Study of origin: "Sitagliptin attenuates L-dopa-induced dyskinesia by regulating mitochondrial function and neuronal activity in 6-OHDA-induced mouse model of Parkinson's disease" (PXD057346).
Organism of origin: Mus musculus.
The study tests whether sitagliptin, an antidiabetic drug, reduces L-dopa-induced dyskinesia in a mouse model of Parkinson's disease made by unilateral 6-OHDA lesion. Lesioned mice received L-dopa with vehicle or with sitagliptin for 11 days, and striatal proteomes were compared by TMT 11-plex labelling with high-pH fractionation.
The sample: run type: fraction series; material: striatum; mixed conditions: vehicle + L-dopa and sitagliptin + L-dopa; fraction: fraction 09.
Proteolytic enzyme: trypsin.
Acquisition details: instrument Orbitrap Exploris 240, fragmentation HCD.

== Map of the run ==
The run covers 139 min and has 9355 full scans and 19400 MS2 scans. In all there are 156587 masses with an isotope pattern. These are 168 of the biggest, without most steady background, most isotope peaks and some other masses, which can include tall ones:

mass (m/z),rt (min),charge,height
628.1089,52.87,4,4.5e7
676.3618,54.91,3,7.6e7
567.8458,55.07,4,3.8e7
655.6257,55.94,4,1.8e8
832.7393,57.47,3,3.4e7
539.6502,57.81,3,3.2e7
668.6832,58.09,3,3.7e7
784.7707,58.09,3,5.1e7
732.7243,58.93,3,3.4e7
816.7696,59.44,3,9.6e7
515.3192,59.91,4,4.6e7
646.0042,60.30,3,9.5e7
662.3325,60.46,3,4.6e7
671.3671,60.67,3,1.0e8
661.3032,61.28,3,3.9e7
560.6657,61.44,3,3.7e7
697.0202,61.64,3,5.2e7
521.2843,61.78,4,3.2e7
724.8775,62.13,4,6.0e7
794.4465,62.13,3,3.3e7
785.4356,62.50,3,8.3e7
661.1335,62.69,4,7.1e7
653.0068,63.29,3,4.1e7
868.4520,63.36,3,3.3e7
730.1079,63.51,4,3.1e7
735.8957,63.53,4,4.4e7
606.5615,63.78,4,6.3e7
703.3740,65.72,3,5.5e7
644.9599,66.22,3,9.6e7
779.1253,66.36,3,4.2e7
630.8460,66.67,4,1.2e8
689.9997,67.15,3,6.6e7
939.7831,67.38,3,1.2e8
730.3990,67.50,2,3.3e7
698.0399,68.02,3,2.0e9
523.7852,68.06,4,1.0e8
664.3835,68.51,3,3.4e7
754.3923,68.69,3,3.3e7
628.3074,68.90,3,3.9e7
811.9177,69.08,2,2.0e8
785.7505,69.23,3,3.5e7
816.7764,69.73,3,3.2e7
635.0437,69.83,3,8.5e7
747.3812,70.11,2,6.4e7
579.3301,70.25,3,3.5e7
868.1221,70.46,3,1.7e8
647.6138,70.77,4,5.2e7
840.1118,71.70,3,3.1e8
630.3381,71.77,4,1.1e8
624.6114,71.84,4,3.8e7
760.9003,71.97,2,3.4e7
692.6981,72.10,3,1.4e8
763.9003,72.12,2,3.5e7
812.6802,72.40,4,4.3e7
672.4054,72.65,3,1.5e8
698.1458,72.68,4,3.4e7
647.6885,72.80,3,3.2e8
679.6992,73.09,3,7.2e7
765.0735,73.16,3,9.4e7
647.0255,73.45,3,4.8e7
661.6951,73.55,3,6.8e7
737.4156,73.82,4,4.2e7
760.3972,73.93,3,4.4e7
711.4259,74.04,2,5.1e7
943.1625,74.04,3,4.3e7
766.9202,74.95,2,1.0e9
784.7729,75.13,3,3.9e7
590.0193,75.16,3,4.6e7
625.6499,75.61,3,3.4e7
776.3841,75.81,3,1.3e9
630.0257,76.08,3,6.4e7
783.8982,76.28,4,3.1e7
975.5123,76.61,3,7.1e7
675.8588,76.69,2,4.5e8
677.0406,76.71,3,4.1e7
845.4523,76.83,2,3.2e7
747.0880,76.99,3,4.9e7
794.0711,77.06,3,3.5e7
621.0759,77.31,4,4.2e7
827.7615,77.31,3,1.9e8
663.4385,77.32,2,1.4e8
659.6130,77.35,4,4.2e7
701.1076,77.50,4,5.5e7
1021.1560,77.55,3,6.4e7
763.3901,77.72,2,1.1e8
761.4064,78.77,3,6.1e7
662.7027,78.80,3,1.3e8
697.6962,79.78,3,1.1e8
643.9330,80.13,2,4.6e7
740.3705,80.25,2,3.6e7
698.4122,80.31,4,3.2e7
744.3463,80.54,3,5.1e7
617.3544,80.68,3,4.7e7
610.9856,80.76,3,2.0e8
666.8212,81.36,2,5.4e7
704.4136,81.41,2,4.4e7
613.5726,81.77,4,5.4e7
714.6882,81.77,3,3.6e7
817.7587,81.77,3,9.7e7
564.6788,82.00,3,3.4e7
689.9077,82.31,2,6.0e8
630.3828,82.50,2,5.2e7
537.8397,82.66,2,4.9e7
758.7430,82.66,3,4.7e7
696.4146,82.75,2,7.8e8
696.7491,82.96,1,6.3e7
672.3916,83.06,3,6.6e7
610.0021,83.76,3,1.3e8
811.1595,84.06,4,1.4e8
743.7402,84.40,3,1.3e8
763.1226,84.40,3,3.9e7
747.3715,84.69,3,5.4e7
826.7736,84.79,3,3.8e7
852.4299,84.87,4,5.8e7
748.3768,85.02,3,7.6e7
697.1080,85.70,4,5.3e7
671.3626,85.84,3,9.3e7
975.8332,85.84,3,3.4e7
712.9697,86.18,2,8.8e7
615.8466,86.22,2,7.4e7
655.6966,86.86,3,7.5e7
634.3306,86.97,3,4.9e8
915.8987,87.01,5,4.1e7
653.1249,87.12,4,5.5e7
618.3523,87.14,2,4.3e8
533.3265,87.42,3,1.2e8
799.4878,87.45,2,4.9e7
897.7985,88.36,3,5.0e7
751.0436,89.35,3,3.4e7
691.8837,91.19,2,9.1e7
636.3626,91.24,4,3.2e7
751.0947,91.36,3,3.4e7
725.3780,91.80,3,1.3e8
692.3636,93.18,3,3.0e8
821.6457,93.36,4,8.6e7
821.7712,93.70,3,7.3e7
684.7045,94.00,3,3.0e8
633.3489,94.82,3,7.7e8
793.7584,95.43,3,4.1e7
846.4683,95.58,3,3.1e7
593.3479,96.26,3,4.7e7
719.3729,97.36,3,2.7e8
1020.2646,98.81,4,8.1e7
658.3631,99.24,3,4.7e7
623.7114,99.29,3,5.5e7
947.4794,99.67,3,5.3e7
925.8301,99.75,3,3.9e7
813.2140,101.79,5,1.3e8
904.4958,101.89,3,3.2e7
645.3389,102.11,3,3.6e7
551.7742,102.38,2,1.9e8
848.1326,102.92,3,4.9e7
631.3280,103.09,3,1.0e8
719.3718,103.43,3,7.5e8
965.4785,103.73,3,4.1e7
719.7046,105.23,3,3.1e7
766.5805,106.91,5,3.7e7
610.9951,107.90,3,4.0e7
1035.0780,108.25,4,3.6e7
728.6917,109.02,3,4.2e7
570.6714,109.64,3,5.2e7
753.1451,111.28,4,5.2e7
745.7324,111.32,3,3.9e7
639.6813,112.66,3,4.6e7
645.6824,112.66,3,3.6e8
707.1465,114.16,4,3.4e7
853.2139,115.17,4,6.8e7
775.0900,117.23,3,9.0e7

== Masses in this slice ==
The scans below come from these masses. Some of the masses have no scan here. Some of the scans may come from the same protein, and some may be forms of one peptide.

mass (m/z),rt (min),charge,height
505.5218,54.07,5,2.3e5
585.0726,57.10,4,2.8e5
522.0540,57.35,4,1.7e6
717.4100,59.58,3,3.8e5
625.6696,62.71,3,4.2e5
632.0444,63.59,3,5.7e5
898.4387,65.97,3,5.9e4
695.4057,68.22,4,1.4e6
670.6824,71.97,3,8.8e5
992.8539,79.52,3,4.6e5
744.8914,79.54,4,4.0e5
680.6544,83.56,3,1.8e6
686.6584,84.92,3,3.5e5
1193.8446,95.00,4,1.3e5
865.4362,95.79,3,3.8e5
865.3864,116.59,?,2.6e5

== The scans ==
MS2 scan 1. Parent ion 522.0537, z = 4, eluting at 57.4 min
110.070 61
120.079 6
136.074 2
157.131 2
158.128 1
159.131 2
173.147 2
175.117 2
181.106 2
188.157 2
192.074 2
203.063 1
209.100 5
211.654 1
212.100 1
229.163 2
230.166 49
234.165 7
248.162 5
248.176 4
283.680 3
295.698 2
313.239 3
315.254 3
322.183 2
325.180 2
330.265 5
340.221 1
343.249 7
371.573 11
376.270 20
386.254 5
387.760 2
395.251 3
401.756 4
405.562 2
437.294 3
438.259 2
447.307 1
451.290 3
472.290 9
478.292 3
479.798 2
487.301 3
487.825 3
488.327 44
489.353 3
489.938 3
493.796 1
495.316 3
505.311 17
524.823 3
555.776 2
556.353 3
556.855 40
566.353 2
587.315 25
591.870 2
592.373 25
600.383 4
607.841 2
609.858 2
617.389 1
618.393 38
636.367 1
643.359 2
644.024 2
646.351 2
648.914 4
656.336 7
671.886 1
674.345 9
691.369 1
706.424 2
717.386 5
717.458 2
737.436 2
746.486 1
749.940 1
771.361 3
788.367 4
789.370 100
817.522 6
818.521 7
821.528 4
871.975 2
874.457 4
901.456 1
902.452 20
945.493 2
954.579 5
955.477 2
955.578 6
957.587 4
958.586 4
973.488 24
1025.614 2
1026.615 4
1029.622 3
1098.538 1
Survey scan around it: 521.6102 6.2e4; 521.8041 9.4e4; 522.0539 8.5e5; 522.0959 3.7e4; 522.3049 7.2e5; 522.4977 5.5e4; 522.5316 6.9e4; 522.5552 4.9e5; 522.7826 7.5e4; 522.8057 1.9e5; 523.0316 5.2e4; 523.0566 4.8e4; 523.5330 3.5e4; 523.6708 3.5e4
Fragment assignments: 376.27: y1 +K[+229.1629], 505.31: y2 +E, 618.39: y3 +L, 488.33: y4++ +K[+229.1629], 556.86: y5++ +H, 371.57: y5+++, 592.37: y6++ +A, 395.25: y6+++, 648.91: y7++ +L, 706.42: y8++ +D, 749.94: y9++ +S, 871.98: y11++ +ED, 343.25: b1 +[+229.1629]-I, 472.29: b2 +E, 587.32: b3 +D, 674.35: b4 +S, 789.37: b5 +D, 902.45: b6 +L, 973.49: b7 +A, 555.78: b8++ +H, 489.94: b9+++ +K[+229.1629], 487.30: y2-H2O, 600.38: y3-H2O, 656.34: b4-H2O, 771.36: b5-H2O, 955.48: b7-H2O, 315.25: a1, 646.35: a4, 874.46: a6, 945.49: a7, 181.11: internal AH-CO, 203.06: internal DS, 209.10: internal AH, 322.18: internal LAH, 495.32: internal HK[+229.1629], 566.35: internal AHK[+229.1629], 737.44: internal HK[+229.1629]LE, 110.07: Imm-H, 230.17: cleaved tag
Sequence: [+229.1629]-IEDSDLAHK[+229.1629]LEK[+229.1629]
Match confidence: confident
Other candidates: none in contention
From: RUN domain-containing protein 3B (Rundc3b, Q6PDC0)

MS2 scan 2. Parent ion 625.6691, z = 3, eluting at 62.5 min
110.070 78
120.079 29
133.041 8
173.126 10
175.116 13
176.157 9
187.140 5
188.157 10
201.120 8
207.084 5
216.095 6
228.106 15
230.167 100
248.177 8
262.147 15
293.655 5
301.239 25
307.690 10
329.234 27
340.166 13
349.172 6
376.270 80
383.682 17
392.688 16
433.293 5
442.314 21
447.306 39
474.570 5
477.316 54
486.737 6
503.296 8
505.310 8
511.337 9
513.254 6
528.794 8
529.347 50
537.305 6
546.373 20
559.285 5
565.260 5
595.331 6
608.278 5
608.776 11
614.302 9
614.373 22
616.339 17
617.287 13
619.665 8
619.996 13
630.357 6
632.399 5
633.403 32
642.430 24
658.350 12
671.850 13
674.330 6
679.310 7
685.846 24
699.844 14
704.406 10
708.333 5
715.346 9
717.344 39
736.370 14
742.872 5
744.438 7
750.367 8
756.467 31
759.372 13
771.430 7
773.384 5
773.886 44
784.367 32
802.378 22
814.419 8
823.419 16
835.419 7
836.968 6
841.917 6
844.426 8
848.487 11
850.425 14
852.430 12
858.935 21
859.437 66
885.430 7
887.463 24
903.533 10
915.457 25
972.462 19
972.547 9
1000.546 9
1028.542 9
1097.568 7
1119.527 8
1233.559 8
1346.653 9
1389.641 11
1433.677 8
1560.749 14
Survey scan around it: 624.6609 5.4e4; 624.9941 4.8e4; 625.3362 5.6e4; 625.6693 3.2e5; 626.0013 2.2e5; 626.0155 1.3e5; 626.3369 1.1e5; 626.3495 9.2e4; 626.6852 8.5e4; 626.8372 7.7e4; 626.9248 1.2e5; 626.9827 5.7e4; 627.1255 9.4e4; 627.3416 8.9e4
Fragment assignments: 376.27: y1 +K[+229.1629], 477.32: y2 +T, 614.37: y3 +H, 307.69: y3++, 972.46: y6 +S[-18.0106]EC[+57.0215], 486.74: y6++, 1119.53: y7 +F, 1233.56: y8 +N, 617.29: y8++, 1346.65: y9 +L, 1433.68: y10 +S, 717.34: y10++, 773.89: y11++ +L, 329.23: b1 +[+229.1629]-V, 442.31: b2 +L, 529.35: b3 +S, 642.43: b4 +L, 756.47: b5 +N, 903.53: b6 +F, 699.84: b10++, 750.37: b11++ +T, 885.43: y5-H2O, 608.28: y8-H2O++, 608.78: y8-NH3++, 708.33: y10-H2O++, 511.34: b3-H2O, 301.24: a1, 619.67: p-H2O+++, 620.00: p-NH3+++, 173.13: internal LS-CO, 201.12: internal LS, 110.07: Imm-H, 120.08: Imm-F, 133.04: Imm-C(cam), 230.17: cleaved tag
Sequence: [+229.1629]-VLSLNFS[-18.0106]EC[+57.0215]HTK[+229.1629]
Match confidence: leaning
Other candidates: [+229.1629]-VLSLNFSE[-18.0106]C[+57.0215]HTK[+229.1629], doubtful
From: Ras GTPase-activating protein-binding protein 2 (G3bp2, P97379)

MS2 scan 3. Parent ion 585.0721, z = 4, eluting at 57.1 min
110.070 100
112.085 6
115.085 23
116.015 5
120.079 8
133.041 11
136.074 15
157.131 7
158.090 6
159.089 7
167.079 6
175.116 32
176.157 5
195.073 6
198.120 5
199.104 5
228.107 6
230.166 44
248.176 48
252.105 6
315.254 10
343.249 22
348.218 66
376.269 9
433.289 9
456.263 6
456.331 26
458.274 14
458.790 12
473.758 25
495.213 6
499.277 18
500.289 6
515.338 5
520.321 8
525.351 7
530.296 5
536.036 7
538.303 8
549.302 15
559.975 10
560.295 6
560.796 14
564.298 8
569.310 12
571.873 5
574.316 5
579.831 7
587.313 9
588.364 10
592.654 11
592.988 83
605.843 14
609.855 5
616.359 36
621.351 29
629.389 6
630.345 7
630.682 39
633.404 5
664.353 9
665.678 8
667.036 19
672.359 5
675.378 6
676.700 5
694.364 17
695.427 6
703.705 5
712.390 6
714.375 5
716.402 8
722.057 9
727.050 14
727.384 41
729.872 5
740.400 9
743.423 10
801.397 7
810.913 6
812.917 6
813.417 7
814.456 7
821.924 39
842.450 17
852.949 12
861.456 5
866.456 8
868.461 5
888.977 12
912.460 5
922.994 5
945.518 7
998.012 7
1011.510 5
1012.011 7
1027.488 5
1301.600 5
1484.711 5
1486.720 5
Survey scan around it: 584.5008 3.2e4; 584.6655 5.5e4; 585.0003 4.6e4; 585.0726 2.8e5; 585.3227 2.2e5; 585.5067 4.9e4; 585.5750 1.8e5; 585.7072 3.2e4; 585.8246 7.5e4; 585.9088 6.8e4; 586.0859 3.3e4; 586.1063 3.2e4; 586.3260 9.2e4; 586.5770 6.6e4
Fragment assignments: 175.12: y1 +R, 695.43: y3 +YK[+229.1629], 348.22: y3++, 549.30: y7++, 605.84: y8++ +I, 456.26: y9+++ +R, 499.28: y10+++ +E, 861.46: y12++ +PE, 998.01: y14++ +LC[+57.0215], 665.68: y14+++, 343.25: b1 +[+229.1629]-L, 456.33: b2 +L, 616.36: b3 +C[+57.0215], 842.45: b5 +PE, 564.30: b7++ +ER, 664.35: b9++ +IS, 821.92: b12++ +VTD, 158.09: y1-NH3, 515.34: y2-NH3, 675.38: y9-NH3++, 852.95: y12-NH3++, 812.92: b12-H2O++, 813.42: b12-NH3++, 315.25: a1, 588.36: a3, 814.46: a5, 112.09: Imm-R-NH3, 133.04: Imm-C(cam), 136.07: Imm-Y, 230.17: cleaved tag
Sequence: [+229.1629]-LLC[+57.0215]PEERISVTDYK[+229.1629]R
Match confidence: confident
Other candidates: none in contention
From: Adenylyltransferase and sulfurtransferase MOCS3 (Mocs3, A2BDX3)

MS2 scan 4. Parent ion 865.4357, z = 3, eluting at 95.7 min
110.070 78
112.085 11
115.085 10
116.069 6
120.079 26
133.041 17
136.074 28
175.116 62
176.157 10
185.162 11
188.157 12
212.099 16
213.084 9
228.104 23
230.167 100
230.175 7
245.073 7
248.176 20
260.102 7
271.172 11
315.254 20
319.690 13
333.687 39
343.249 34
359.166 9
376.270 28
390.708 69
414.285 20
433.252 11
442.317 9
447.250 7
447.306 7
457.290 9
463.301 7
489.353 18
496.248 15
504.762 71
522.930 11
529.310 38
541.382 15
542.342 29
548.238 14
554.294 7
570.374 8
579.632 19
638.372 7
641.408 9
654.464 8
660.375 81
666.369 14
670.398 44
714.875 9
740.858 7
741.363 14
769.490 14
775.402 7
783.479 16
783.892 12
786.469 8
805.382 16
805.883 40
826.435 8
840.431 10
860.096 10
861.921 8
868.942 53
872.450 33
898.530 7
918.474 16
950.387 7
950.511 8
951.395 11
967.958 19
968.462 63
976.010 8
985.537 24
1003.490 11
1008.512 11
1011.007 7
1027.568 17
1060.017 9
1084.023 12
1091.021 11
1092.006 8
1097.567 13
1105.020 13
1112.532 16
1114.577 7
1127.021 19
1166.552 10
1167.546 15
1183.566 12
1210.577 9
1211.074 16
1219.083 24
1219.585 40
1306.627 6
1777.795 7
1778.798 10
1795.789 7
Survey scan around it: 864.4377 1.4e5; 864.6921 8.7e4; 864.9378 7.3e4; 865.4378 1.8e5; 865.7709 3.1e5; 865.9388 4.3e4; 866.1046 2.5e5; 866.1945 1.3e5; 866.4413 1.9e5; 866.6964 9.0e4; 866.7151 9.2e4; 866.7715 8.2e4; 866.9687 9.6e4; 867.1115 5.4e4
Fragment assignments: 175.12: y1 +R, 660.38: y5, 775.40: y6 +D, 872.45: y7 +P, 1003.49: y8 +M, 1166.55: y9 +Y, 740.86: y12++ +ASR, 805.38: y13++ +E, 343.25: b1 +[+229.1629]-L, 414.29: b2 +A, 542.34: b3 +Q, 670.40: b4 +Q, 783.48: b5 +I, 985.54: b7 +SD, 1114.58: b8 +E, 714.88: b11++ +ASR, 861.92: b13++ +YM, 967.96: b15++ +PD, 271.17: y2-NH3, 315.25: a1, 112.09: Imm-R-NH3, 133.04: Imm-C(cam), 136.07: Imm-Y, 230.17: cleaved tag
Sequence: [+229.1629]-LAQQISDEASRYMPDIC[+57.0215]VIR
Match confidence: confident
Other candidates: none in contention
From: Ubiquitin carboxyl-terminal hydrolase 9X (Usp9x, P70398)

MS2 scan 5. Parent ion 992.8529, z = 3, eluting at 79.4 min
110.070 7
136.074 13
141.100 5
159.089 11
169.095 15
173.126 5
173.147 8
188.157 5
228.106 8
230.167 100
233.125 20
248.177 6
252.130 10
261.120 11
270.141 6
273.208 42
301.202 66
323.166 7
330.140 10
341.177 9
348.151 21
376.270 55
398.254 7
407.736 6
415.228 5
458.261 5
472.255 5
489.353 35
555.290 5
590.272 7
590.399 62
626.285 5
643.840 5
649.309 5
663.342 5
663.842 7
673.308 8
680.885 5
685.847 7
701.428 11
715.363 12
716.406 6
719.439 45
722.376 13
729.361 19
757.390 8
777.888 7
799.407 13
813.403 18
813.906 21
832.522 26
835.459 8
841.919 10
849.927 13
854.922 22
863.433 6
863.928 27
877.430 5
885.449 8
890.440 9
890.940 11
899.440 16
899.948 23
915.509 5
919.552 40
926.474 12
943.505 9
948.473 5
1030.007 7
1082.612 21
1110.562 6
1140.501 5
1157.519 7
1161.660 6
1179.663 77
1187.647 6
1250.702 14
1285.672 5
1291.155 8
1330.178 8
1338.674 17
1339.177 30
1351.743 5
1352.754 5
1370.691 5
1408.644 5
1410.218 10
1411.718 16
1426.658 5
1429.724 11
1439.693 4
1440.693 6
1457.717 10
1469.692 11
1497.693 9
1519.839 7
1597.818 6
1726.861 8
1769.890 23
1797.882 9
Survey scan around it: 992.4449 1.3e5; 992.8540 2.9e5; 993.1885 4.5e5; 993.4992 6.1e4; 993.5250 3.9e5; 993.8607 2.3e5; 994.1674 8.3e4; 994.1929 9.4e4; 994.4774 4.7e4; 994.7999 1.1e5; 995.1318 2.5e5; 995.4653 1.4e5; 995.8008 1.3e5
Fragment assignments: 376.27: y1 +K[+229.1629], 489.35: y2 +L, 590.40: y3 +T, 719.44: y4 +E, 832.52: y5 +L, 919.55: y6 +S, 1082.61: y7 +Y, 1179.66: y8 +P, 1250.70: y9 +A, 1351.74: y10 +T, 1519.84: y12 +PA, 1338.67: y22++, 301.20: b1 +[+229.1629]-A, 398.25: b2 +P, 407.74: b5++ +PYR, 943.51: b6 +E, 472.26: b6++, 1370.69: b10, 685.85: b10++, 1457.72: b11 +S, 729.36: b11++, 777.89: b12++ +P, 813.40: b13++ +A, 1726.86: b14 +T, 863.93: b14++, 1797.88: b15 +A, 899.44: b15++, 701.43: y4-H2O, 1161.66: y8-H2O, 926.47: b6-NH3, 1110.56: b8-NH3, 555.29: b8-H2O++, 1439.69: b11-H2O, 1440.69: b11-NH3, 854.92: b14-H2O++, 890.44: b15-H2O++, 890.94: b15-NH3++, 273.21: a1, 915.51: a6, 1429.72: a11, 1769.89: a15, 141.10: internal PA-CO, 169.10: internal PA, 233.13: internal PY-CO, 252.13: internal PAT-H2O, 261.12: internal PY, 270.14: internal PAT, 330.14: internal PYS-H2O, 341.18: internal PATA, 348.15: internal PYS, 590.27: internal PYSLE, 136.07: Imm-Y, 159.09: Imm-W, 230.17: cleaved tag, 813.91: b13++ 13C, 899.95: b15++ 13C, 1339.18: y22++ 13C, 1352.75: y10 13C
Sequence: [+229.1629]-APPYREPSWGSPATAPYSLETLK[+229.1629]
Match confidence: confident
Other candidates: none in contention
From: Solute carrier family 4 (anion exchanger), member 1, adaptor protein (Slc4a1ap, E9PX68)

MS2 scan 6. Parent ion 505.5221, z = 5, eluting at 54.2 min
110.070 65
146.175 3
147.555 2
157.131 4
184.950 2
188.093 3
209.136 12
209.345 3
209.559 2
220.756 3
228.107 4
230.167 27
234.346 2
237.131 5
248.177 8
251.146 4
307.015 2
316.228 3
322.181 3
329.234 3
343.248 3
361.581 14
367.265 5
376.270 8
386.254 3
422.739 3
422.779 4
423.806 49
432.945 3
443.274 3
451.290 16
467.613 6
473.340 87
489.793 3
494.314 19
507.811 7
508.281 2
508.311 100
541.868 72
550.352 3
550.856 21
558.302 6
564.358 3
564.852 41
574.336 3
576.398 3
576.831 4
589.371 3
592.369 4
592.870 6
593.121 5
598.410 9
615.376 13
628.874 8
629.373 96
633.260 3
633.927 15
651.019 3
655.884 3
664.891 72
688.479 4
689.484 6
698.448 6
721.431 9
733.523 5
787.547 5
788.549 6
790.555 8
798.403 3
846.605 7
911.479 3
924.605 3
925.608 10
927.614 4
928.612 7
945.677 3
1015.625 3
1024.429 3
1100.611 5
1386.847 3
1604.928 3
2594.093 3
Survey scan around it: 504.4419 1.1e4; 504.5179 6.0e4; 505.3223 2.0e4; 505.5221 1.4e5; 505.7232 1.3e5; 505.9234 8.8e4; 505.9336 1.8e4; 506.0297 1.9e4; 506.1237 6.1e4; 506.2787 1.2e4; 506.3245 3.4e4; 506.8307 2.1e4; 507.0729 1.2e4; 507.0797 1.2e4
Fragment assignments: 376.27: y1 +K[+229.1629], 733.52: y2 +K[+229.1629], 367.27: y2++, 846.61: y3 +I, 423.81: y3++, 945.68: y4 +V, 473.34: y4++, 541.87: y5++ +H, 361.58: y5+++, 598.41: y6++ +I, 633.93: y7++ +A, 698.45: y8++ +E, 343.25: b1 +[+229.1629]-L, 422.78: b4++ +K[+229.1629]GS, 451.29: b5++ +G, 508.31: b6++ +N, 564.85: b7++ +L, 629.37: b8++ +E, 664.89: b9++ +A, 721.43: b10++ +I, 655.88: b9-H2O++, 209.14: internal HV-CO, 237.13: internal HV, 251.15: internal IH, 322.18: internal AIH, 110.07: Imm-H, 230.17: cleaved tag
Sequence: [+229.1629]-LK[+229.1629]GSGNLEAIHVIK[+229.1629]K[+229.1629]
Match confidence: confident
Other candidates: none in contention
From: T-complex protein 1 subunit beta (Cct2, P80314)

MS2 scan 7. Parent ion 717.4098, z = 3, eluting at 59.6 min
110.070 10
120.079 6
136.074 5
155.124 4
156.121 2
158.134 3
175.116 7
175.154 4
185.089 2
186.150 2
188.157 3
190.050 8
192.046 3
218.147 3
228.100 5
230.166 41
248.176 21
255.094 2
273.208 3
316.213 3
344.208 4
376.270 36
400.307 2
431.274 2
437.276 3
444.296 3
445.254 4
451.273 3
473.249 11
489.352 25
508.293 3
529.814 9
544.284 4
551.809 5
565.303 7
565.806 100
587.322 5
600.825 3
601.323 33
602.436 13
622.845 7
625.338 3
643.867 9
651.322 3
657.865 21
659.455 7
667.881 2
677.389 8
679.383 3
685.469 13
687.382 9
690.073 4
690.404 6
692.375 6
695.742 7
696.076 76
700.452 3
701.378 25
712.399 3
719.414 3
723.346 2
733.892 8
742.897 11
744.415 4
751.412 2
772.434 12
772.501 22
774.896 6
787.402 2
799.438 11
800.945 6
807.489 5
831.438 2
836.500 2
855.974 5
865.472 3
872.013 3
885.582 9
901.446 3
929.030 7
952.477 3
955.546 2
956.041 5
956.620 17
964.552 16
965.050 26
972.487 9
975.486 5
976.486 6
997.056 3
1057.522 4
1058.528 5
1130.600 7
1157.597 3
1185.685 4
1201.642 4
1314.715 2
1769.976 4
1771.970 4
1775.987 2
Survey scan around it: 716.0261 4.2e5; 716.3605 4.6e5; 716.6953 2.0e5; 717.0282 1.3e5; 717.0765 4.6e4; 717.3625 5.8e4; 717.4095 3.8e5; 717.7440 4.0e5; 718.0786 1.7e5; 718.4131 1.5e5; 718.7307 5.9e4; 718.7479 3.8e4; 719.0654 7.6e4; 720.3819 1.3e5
Fragment assignments: 376.27: y1 +K[+229.1629], 489.35: y2 +I, 602.44: y3 +I, 836.50: y5 +SM[+15.9949], 344.21: b1 +[+229.1629]-N, 473.25: b2 +E, 544.28: b3 +A, 451.27: b4++ +K[+229.1629], 508.29: b5++ +N, 1130.60: b6 +D, 565.81: b6++, 1201.64: b7 +A, 601.32: b7++, 1314.72: b8 +L, 657.87: b8++, 701.38: b9++ +S, 774.90: b10++ +M[+15.9949], 831.44: b11++ +I, 685.47: y4-CH4SO, 772.50: y5-CH4SO, 885.58: y6-CH4SO, 956.62: y7-CH4SO, 1185.69: y9-CH4SO, 692.38: b9-H2O++, 316.21: a1, 445.25: a2, 696.08: p-CH4SO+++, 587.32: internal K[+229.1629]ND, 230.17: cleaved tag
Sequence: [+229.1629]-NEAK[+229.1629]NDALSM[+15.9949]IIK[+229.1629]
Match confidence: confident
Other candidates: none in contention
From: Ubiquitin carboxyl-terminal hydrolase 9X (Usp9x, P70398)

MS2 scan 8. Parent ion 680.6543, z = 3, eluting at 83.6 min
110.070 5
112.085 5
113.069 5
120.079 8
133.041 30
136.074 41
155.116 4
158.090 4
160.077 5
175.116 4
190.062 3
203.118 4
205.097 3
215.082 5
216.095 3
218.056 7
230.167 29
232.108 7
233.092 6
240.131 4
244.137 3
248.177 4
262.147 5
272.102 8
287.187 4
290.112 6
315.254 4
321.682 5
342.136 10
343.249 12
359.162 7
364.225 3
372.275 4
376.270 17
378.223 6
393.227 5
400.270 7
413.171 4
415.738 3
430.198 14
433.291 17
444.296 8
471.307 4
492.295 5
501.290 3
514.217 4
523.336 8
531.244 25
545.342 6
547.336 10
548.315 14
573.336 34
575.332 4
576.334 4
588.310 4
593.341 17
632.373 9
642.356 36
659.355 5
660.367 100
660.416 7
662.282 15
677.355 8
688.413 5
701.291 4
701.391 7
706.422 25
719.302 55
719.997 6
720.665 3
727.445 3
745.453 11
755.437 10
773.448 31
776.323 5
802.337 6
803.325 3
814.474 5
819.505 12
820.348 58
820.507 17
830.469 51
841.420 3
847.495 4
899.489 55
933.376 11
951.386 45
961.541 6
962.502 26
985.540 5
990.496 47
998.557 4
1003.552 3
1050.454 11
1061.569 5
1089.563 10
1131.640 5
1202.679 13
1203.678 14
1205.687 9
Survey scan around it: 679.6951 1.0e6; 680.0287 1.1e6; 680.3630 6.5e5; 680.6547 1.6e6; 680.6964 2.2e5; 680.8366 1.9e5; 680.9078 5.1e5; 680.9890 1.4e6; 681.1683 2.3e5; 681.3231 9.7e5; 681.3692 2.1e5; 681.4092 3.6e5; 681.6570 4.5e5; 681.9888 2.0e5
Fragment assignments: 175.12: y1 +R, 262.15: y2 +S, 359.16: y3 +D[-18.0106], 430.20: y4 +A, 531.24: y5 +T, 662.28: y6 +M, 719.30: y7 +G, 820.35: y8 +T, 951.39: y9 +M, 1050.45: y10 +V, 343.25: b1 +[+229.1629]-I, 444.30: b2 +T, 573.34: b3 +E, 660.37: b4 +S, 773.45: b5 +I, 830.47: b6 +G, 990.50: b7 +C[+57.0215], 1089.56: b8 +V, 158.09: y1-NH3, 244.14: y2-H2O, 342.14: y3-NH3, 413.17: y4-NH3, 514.22: y5-NH3, 701.29: y7-H2O, 802.34: y8-H2O, 803.33: y8-NH3, 933.38: y9-H2O, 642.36: b4-H2O, 755.44: b5-H2O, 315.25: a1, 545.34: a3, 632.37: a4, 745.45: a5, 962.50: a7, 1061.57: a8, 190.06: internal GC[+57.0215]-CO, 205.10: internal MT-CO, 215.08: internal MT-H2O, 218.06: internal GC[+57.0215], 233.09: internal MT, 272.10: internal MTG-H2O, 290.11: internal MTG, 112.09: Imm-R-NH3, 133.04: Imm-C(cam), 230.17: cleaved tag
Sequence: [+229.1629]-ITESIGC[+57.0215]VMTGMTAD[-18.0106]SR
Match confidence: leaning
Other candidates: [+229.1629]-ITESIGC[+57.0215]VMTGMTADS[-18.0106]R, doubtful
From: Proteasome subunit alpha type-6 (Psma6, Q9QUM9)

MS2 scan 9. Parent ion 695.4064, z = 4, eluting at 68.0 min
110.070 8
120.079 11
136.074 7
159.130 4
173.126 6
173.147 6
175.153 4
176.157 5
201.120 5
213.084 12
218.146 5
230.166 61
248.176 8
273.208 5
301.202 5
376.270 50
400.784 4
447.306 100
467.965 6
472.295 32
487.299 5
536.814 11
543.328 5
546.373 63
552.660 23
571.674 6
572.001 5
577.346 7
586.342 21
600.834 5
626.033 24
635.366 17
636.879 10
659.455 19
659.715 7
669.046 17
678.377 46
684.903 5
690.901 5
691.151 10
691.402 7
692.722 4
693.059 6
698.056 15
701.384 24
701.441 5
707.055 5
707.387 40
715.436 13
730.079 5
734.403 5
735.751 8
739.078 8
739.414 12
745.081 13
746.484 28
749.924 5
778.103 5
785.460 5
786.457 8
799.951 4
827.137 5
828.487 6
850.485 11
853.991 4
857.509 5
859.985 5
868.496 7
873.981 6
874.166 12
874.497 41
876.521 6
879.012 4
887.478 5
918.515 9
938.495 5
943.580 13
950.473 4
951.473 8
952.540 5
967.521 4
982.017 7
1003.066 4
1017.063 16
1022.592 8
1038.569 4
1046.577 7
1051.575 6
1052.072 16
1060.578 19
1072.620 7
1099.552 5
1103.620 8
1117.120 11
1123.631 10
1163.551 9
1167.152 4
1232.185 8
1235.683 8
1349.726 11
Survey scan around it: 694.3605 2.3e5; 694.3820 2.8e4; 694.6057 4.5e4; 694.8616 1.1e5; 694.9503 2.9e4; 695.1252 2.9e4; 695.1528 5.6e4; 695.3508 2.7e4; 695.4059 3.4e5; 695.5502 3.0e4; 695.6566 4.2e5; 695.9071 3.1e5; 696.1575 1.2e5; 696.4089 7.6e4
Fragment assignments: 376.27: y1 +K[+229.1629], 447.31: y2 +A, 546.37: y3 +V, 659.46: y4 +L, 746.48: y5 +S, 1022.59: y7 +FE, 1123.63: y8 +T, 1349.73: y10 +PE, 853.99: y11++ +K[+229.1629], 918.52: y12++ +E, 301.20: b1 +[+229.1629]-A, 943.58: b5, 472.30: b5++, 1072.62: b6 +E, 536.81: b6++, 715.44: b7++ +K[+229.1629], 828.49: b9++ +PE, 552.66: b9+++, 879.01: b10++ +T, 586.34: b10+++, 952.54: b11++ +F, 635.37: b11+++, 1017.06: b12++ +E, 678.38: b12+++, 1060.58: b13++ +S, 707.39: b13+++, 1117.12: b14++ +L, 745.08: b14+++, 778.10: b15+++ +V, 857.51: y6-H2O, 967.52: y13-NH3++, 1051.58: b13-H2O++, 1052.07: b13-NH3++, 273.21: a1, 690.90: p-H2O++++, 691.15: p-NH3++++, 173.13: internal SL-CO, 201.12: internal SL, 487.30: internal EK[+229.1629], 120.08: Imm-F, 230.17: cleaved tag, 691.40: p-NH3++++ 13C
Sequence: [+229.1629]-AGK[+229.1629]LDEK[+229.1629]PETFESLVAK[+229.1629]
Match confidence: confident
Other candidates: none in contention
From: Solute carrier family 4 (anion exchanger), member 1, adaptor protein (Slc4a1ap, E9PX68)

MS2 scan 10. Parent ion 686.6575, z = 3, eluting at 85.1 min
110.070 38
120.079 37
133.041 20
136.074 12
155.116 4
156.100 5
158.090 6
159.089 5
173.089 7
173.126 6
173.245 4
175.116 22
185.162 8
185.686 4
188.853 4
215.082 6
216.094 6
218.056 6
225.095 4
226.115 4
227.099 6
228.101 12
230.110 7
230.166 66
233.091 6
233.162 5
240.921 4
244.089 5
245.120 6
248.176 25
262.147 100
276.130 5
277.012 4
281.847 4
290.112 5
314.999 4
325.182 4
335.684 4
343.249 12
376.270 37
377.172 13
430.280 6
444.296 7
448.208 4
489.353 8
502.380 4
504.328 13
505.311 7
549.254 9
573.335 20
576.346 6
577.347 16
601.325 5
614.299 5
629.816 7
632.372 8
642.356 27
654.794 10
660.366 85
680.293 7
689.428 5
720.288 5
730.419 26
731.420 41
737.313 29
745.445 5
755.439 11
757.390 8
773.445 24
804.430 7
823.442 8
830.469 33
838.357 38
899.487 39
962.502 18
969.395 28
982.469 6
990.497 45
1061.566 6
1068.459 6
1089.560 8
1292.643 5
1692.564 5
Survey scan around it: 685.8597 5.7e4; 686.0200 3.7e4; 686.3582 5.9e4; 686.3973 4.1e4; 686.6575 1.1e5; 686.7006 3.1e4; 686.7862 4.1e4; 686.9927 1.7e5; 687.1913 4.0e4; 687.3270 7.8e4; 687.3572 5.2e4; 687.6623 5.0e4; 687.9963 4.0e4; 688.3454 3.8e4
Fragment assignments: 175.12: y1 +R, 262.15: y2 +S, 377.17: y3 +D, 448.21: y4 +A, 549.25: y5 +T, 680.29: y6 +M, 737.31: y7 +G, 838.36: y8 +T, 969.40: y9 +M, 1068.46: y10 +V, 343.25: b1 +[+229.1629]-I, 444.30: b2 +T, 573.34: b3 +E, 660.37: b4 +S, 773.45: b5 +I, 830.47: b6 +G, 990.50: b7 +C[+57.0215], 1089.56: b8 +V, 158.09: y1-NH3, 245.12: y2-NH3, 216.09: y4-NH3++, 720.29: y7-NH3, 642.36: b4-H2O, 755.44: b5-H2O, 632.37: a4, 962.50: a7, 1061.57: a8, 173.09: internal TA, 215.08: internal MT-H2O, 218.06: internal GC[+57.0215], 233.09: internal MT, 290.11: internal MTG, 133.04: Imm-C(cam), 230.17: cleaved tag
Sequence: [+229.1629]-ITESIGC[+57.0215]VMTGMTADSR
Match confidence: confident
Other candidates: none in contention
From: Proteasome subunit alpha type-6 (Psma6, Q9QUM9)

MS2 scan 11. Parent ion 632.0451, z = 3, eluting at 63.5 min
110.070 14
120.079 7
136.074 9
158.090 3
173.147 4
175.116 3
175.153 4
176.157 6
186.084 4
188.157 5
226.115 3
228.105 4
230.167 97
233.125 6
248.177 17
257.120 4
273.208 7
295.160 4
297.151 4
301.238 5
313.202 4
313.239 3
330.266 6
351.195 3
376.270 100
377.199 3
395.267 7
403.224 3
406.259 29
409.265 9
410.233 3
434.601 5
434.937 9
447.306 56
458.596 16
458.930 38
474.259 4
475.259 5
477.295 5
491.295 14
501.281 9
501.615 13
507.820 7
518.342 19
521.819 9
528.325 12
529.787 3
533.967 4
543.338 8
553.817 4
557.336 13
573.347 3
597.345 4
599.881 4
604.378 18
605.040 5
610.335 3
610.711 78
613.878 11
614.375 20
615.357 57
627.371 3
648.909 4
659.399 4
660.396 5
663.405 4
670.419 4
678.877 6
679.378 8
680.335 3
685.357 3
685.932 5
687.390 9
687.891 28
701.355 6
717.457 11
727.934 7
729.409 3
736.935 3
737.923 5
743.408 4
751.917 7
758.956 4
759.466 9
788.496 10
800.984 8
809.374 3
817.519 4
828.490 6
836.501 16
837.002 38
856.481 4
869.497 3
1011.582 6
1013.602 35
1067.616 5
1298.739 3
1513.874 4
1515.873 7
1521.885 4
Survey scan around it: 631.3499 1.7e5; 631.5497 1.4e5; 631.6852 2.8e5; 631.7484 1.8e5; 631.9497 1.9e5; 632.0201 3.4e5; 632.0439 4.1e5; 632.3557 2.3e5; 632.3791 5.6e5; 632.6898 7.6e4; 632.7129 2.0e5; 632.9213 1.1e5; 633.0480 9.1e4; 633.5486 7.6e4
Fragment assignments: 376.27: y1 +K[+229.1629], 491.30: y2 +D, 604.38: y3 +L, 717.46: y4 +L, 788.50: y5 +A, 1013.60: y7 +PQ, 685.93: y8++ +K[+229.1629], 759.47: y9++ +F, 377.20: b1 +[+229.1629]-M[+15.9949], 553.82: b5++, 817.52: b3-CH4SO, 610.71: p-CH4SO+++, 120.08: Imm-F, 230.17: cleaved tag
Sequence: [+229.1629]-M[+15.9949]FK[+229.1629]PQALLDK[+229.1629]
Match confidence: confident
Other candidates: none in contention
From: Fermitin family homolog 2 (Fermt2, Q8CIB5)

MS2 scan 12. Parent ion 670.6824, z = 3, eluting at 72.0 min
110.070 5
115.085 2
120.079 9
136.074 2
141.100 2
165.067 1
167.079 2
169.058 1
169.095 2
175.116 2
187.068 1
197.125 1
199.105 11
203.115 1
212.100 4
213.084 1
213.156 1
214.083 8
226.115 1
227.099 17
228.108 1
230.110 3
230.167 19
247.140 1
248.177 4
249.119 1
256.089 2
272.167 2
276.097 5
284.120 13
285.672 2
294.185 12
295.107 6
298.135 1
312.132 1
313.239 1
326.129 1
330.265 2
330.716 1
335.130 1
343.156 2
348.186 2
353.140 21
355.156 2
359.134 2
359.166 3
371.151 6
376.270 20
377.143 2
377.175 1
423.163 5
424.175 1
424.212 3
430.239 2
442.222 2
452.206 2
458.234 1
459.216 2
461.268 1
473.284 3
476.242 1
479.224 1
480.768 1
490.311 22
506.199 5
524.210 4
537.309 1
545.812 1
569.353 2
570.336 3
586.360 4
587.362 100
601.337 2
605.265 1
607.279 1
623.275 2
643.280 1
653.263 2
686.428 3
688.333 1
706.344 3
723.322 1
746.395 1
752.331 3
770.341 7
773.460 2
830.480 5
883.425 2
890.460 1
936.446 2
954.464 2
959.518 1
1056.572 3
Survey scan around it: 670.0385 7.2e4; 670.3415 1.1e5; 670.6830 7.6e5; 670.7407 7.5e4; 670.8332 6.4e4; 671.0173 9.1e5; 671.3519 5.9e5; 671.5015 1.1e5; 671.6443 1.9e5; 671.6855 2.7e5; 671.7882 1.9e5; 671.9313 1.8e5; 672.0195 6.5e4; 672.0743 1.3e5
Fragment assignments: 376.27: y1 +K[+229.1629], 490.31: y2 +N, 587.36: y3 +P, 294.19: y3++, 686.43: y4 +V, 773.46: y5 +S, 830.48: y6 +G, 959.52: y7 +E, 1056.57: y8 +P, 295.11: b2 +FM[+15.9949], 423.16: b3 +Q, 524.21: b4 +T, 770.34: b6 +FV, 883.43: b7 +L, 954.46: b8 +A, 473.28: y2-NH3, 569.35: y3-H2O, 570.34: y3-NH3, 285.67: y3-NH3++, 359.17: b3-CH4SO, 506.20: b4-H2O, 607.28: b5-CH4SO, 653.26: b5-H2O, 706.34: b6-CH4SO, 752.33: b6-H2O, 890.46: b8-CH4SO, 936.45: b8-H2O, 141.10: internal AP-CO, 169.06: internal EG-H2O, 169.10: internal AP, 187.07: internal EG, 197.13: internal VP, 199.11: internal PE-CO, 212.10: internal PN, 213.16: internal VL, 227.10: internal PE, 230.11: internal QT, 247.14: internal FV, 249.12: internal TF, 276.10: internal M[+15.9949]Q, 284.12: internal PEG, 298.14: internal APE, 348.19: internal TFV, 355.16: internal APEG, 359.13: internal M[+15.9949]QT-H2O, 371.15: internal PEGS, 377.14: internal M[+15.9949]QT, 377.18: internal QTF, 461.27: internal TFVL, 476.24: internal QTFV, 120.08: Imm-F, 230.17: cleaved tag
Sequence: FM[+15.9949]QTFVLAPEGSVPNK[+229.1629]
Match confidence: confident
Other candidates: none in contention
From: Ras GTPase-activating protein-binding protein 2 (G3bp2, P97379)

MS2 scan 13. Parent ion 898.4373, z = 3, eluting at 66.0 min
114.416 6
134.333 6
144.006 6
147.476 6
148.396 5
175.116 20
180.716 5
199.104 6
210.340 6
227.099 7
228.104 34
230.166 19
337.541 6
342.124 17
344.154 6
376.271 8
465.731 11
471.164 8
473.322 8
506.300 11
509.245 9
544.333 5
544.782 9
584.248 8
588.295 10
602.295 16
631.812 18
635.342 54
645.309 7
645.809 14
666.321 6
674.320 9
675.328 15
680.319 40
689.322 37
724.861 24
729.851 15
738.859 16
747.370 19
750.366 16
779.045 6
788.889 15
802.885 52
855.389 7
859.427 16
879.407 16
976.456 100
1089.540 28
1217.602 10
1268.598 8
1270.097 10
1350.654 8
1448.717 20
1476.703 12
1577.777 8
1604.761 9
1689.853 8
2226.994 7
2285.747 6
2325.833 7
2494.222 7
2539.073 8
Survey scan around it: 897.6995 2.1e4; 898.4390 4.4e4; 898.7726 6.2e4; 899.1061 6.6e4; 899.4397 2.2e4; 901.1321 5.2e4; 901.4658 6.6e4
Fragment assignments: 175.12: y1 +R, 506.30: y4 +LFA, 635.34: y5 +E, 750.37: y6 +D, 879.41: y7 +E, 976.46: y8 +P, 1089.54: y9 +L, 1217.60: y10 +Q, 544.33: b3 +[+229.1629]-GTR, 465.73: b6++ +PC[+57.0215]E, 509.25: b7++ +S, 602.30: b9++ +VS, 645.81: b10++ +S, 689.32: b11++ +S, 1476.70: b12 +V, 738.86: b12++, 1604.76: b13 +Q, 802.89: b13++, 859.43: b14++ +L, 680.32: b11-H2O++, 729.85: b12-H2O++, 1448.72: a12, 199.10: internal PE-CO, 227.10: internal PE, 342.12: internal PED, 471.16: internal PEDE, 584.25: internal PEDEL, 230.17: cleaved tag
Sequence: [+229.1629]-GTRPC[+57.0215]ESVSSSVQLPEDELFAR
Match confidence: confident
Other candidates: none in contention
From: Ubiquitin carboxyl-terminal hydrolase 9X (Usp9x, P70398)

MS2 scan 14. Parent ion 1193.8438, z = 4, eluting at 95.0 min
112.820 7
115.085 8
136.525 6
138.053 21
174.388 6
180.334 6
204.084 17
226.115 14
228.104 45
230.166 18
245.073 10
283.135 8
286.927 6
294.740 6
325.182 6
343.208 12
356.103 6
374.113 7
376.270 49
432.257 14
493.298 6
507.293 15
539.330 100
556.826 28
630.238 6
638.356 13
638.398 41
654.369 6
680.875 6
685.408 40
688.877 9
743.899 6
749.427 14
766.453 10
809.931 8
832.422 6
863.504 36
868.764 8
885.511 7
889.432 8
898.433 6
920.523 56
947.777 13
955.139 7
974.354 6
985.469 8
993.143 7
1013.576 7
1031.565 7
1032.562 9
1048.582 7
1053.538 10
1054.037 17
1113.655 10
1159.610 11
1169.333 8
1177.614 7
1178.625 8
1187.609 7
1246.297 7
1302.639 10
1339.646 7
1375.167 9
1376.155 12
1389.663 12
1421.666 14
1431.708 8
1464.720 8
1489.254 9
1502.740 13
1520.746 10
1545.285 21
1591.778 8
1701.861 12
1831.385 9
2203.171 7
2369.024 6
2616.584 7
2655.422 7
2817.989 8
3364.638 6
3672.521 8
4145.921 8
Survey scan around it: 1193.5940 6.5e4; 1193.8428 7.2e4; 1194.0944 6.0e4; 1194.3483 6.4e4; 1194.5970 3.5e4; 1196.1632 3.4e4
Fragment assignments: 376.27: y1 +K[+229.1629], 539.33: y2 +Y, 638.40: y3 +V, 766.45: y4 +Q, 863.50: y5 +P, 432.26: y5++, 920.52: y6 +G, 1048.58: y7 +Q, 1177.61: y8 +E, 1591.78: y12, 685.41: b4, 343.21: b4++, 1013.58: b7 +ISQ, 507.29: b7++, 556.83: b8++ +V, 638.36: b9++ +Y, 688.88: b10++ +T, 809.93: b12++ +QN, 1053.54: b16++, 898.43: b21+++, 749.43: y4-NH3, 1031.57: y7-NH3, 1159.61: y8-H2O, 743.90: b11-H2O++, 226.12: internal PQ, 245.07: internal DE, 283.14: internal QGP, 325.18: internal PQV, 356.10: internal DEE-H2O, 374.11: internal DEE, 230.17: cleaved tag, 1032.56: y7-NH3 13C, 1054.04: b16++ 13C, 1178.63: y8 13C
Sequence: [+229.1629]-RIADISQVYTQNAEMRPLGC[+57.0215]C[+57.0215]M[+15.9949]ILIGIDEEQGPQVYK[+229.1629] via the M+2 peak
Match confidence: leaning
Other candidates: [+229.1629]-RIADISQVYTQNAEM[+15.9949]RPLGC[+57.0215]C[+57.0215]MILIGIDEEQGPQVYK[+229.1629] via the M+2 peak, doubtful
From: Proteasome subunit alpha type-6 (Psma6, Q9QUM9)

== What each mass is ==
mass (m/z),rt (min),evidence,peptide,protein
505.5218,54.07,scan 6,[+229.1629]-LK[+229.1629]GSGNLEAIHVIK[+229.1629]K[+229.1629],Cct2
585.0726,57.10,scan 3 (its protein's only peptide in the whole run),[+229.1629]-LLC[+57.0215]PEERISVTDYK[+229.1629]R,Mocs3 (rests on one peptide)
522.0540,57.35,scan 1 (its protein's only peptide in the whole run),[+229.1629]-IEDSDLAHK[+229.1629]LEK[+229.1629],Rundc3b (rests on one peptide)
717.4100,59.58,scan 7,[+229.1629]-NEAK[+229.1629]NDALSM[+15.9949]IIK[+229.1629],Usp9x
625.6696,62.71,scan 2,[+229.1629]-VLSLNFS[-18.0106]EC[+57.0215]HTK[+229.1629] (site uncertain),G3bp2
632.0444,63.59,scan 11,[+229.1629]-M[+15.9949]FK[+229.1629]PQALLDK[+229.1629],Fermt2
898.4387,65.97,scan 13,[+229.1629]-GTRPC[+57.0215]ESVSSSVQLPEDELFAR,Usp9x
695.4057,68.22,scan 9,[+229.1629]-AGK[+229.1629]LDEK[+229.1629]PETFESLVAK[+229.1629],Slc4a1ap
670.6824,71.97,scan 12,FM[+15.9949]QTFVLAPEGSVPNK[+229.1629],G3bp2
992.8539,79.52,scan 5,[+229.1629]-APPYREPSWGSPATAPYSLETLK[+229.1629],Slc4a1ap
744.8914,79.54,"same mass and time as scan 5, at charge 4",[+229.1629]-APPYREPSWGSPATAPYSLETLK[+229.1629],Slc4a1ap
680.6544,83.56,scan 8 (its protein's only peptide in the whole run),[+229.1629]-ITESIGC[+57.0215]VMTGMTAD[-18.0106]SR (site uncertain),Psma6 (rests on one peptide)
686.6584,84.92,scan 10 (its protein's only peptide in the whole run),[+229.1629]-ITESIGC[+57.0215]VMTGMTADSR,Psma6 (rests on one peptide)
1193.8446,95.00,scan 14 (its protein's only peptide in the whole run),[+229.1629]-RIADISQVYTQNAEMRPLGC[+57.0215]C[+57.0215]M[+15.9949]ILIGIDEEQGPQVYK[+229.1629] via the M+2 peak (site uncertain),Psma6 (rests on one peptide)
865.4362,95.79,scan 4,[+229.1629]-LAQQISDEASRYMPDIC[+57.0215]VIR,Usp9x
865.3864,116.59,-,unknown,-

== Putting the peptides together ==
- Scans 2 and 12: 2 peptides of Ras GTPase-activating protein-binding protein 2 (G3bp2, P97379). These scans cover residues 65-76 and 108-123 of its 482 residues.
- Scans 4, 7 and 13: 3 peptides of Ubiquitin carboxyl-terminal hydrolase 9X (Usp9x, P70398). These scans cover residues 189-210, 300-312 and 1221-1240 of its 2559 residues.
- Scans 5 and 9: 2 peptides of Solute carrier family 4 (anion exchanger), member 1, adaptor protein (Slc4a1ap, E9PX68). These scans cover residues 97-119 and 435-451 of its 744 residues.
- Scans 8, 10 and 14: 2 peptides of Proteasome subunit alpha type-6 (Psma6, Q9QUM9). These scans cover residues 72-88 and 117-153 of its 246 residues.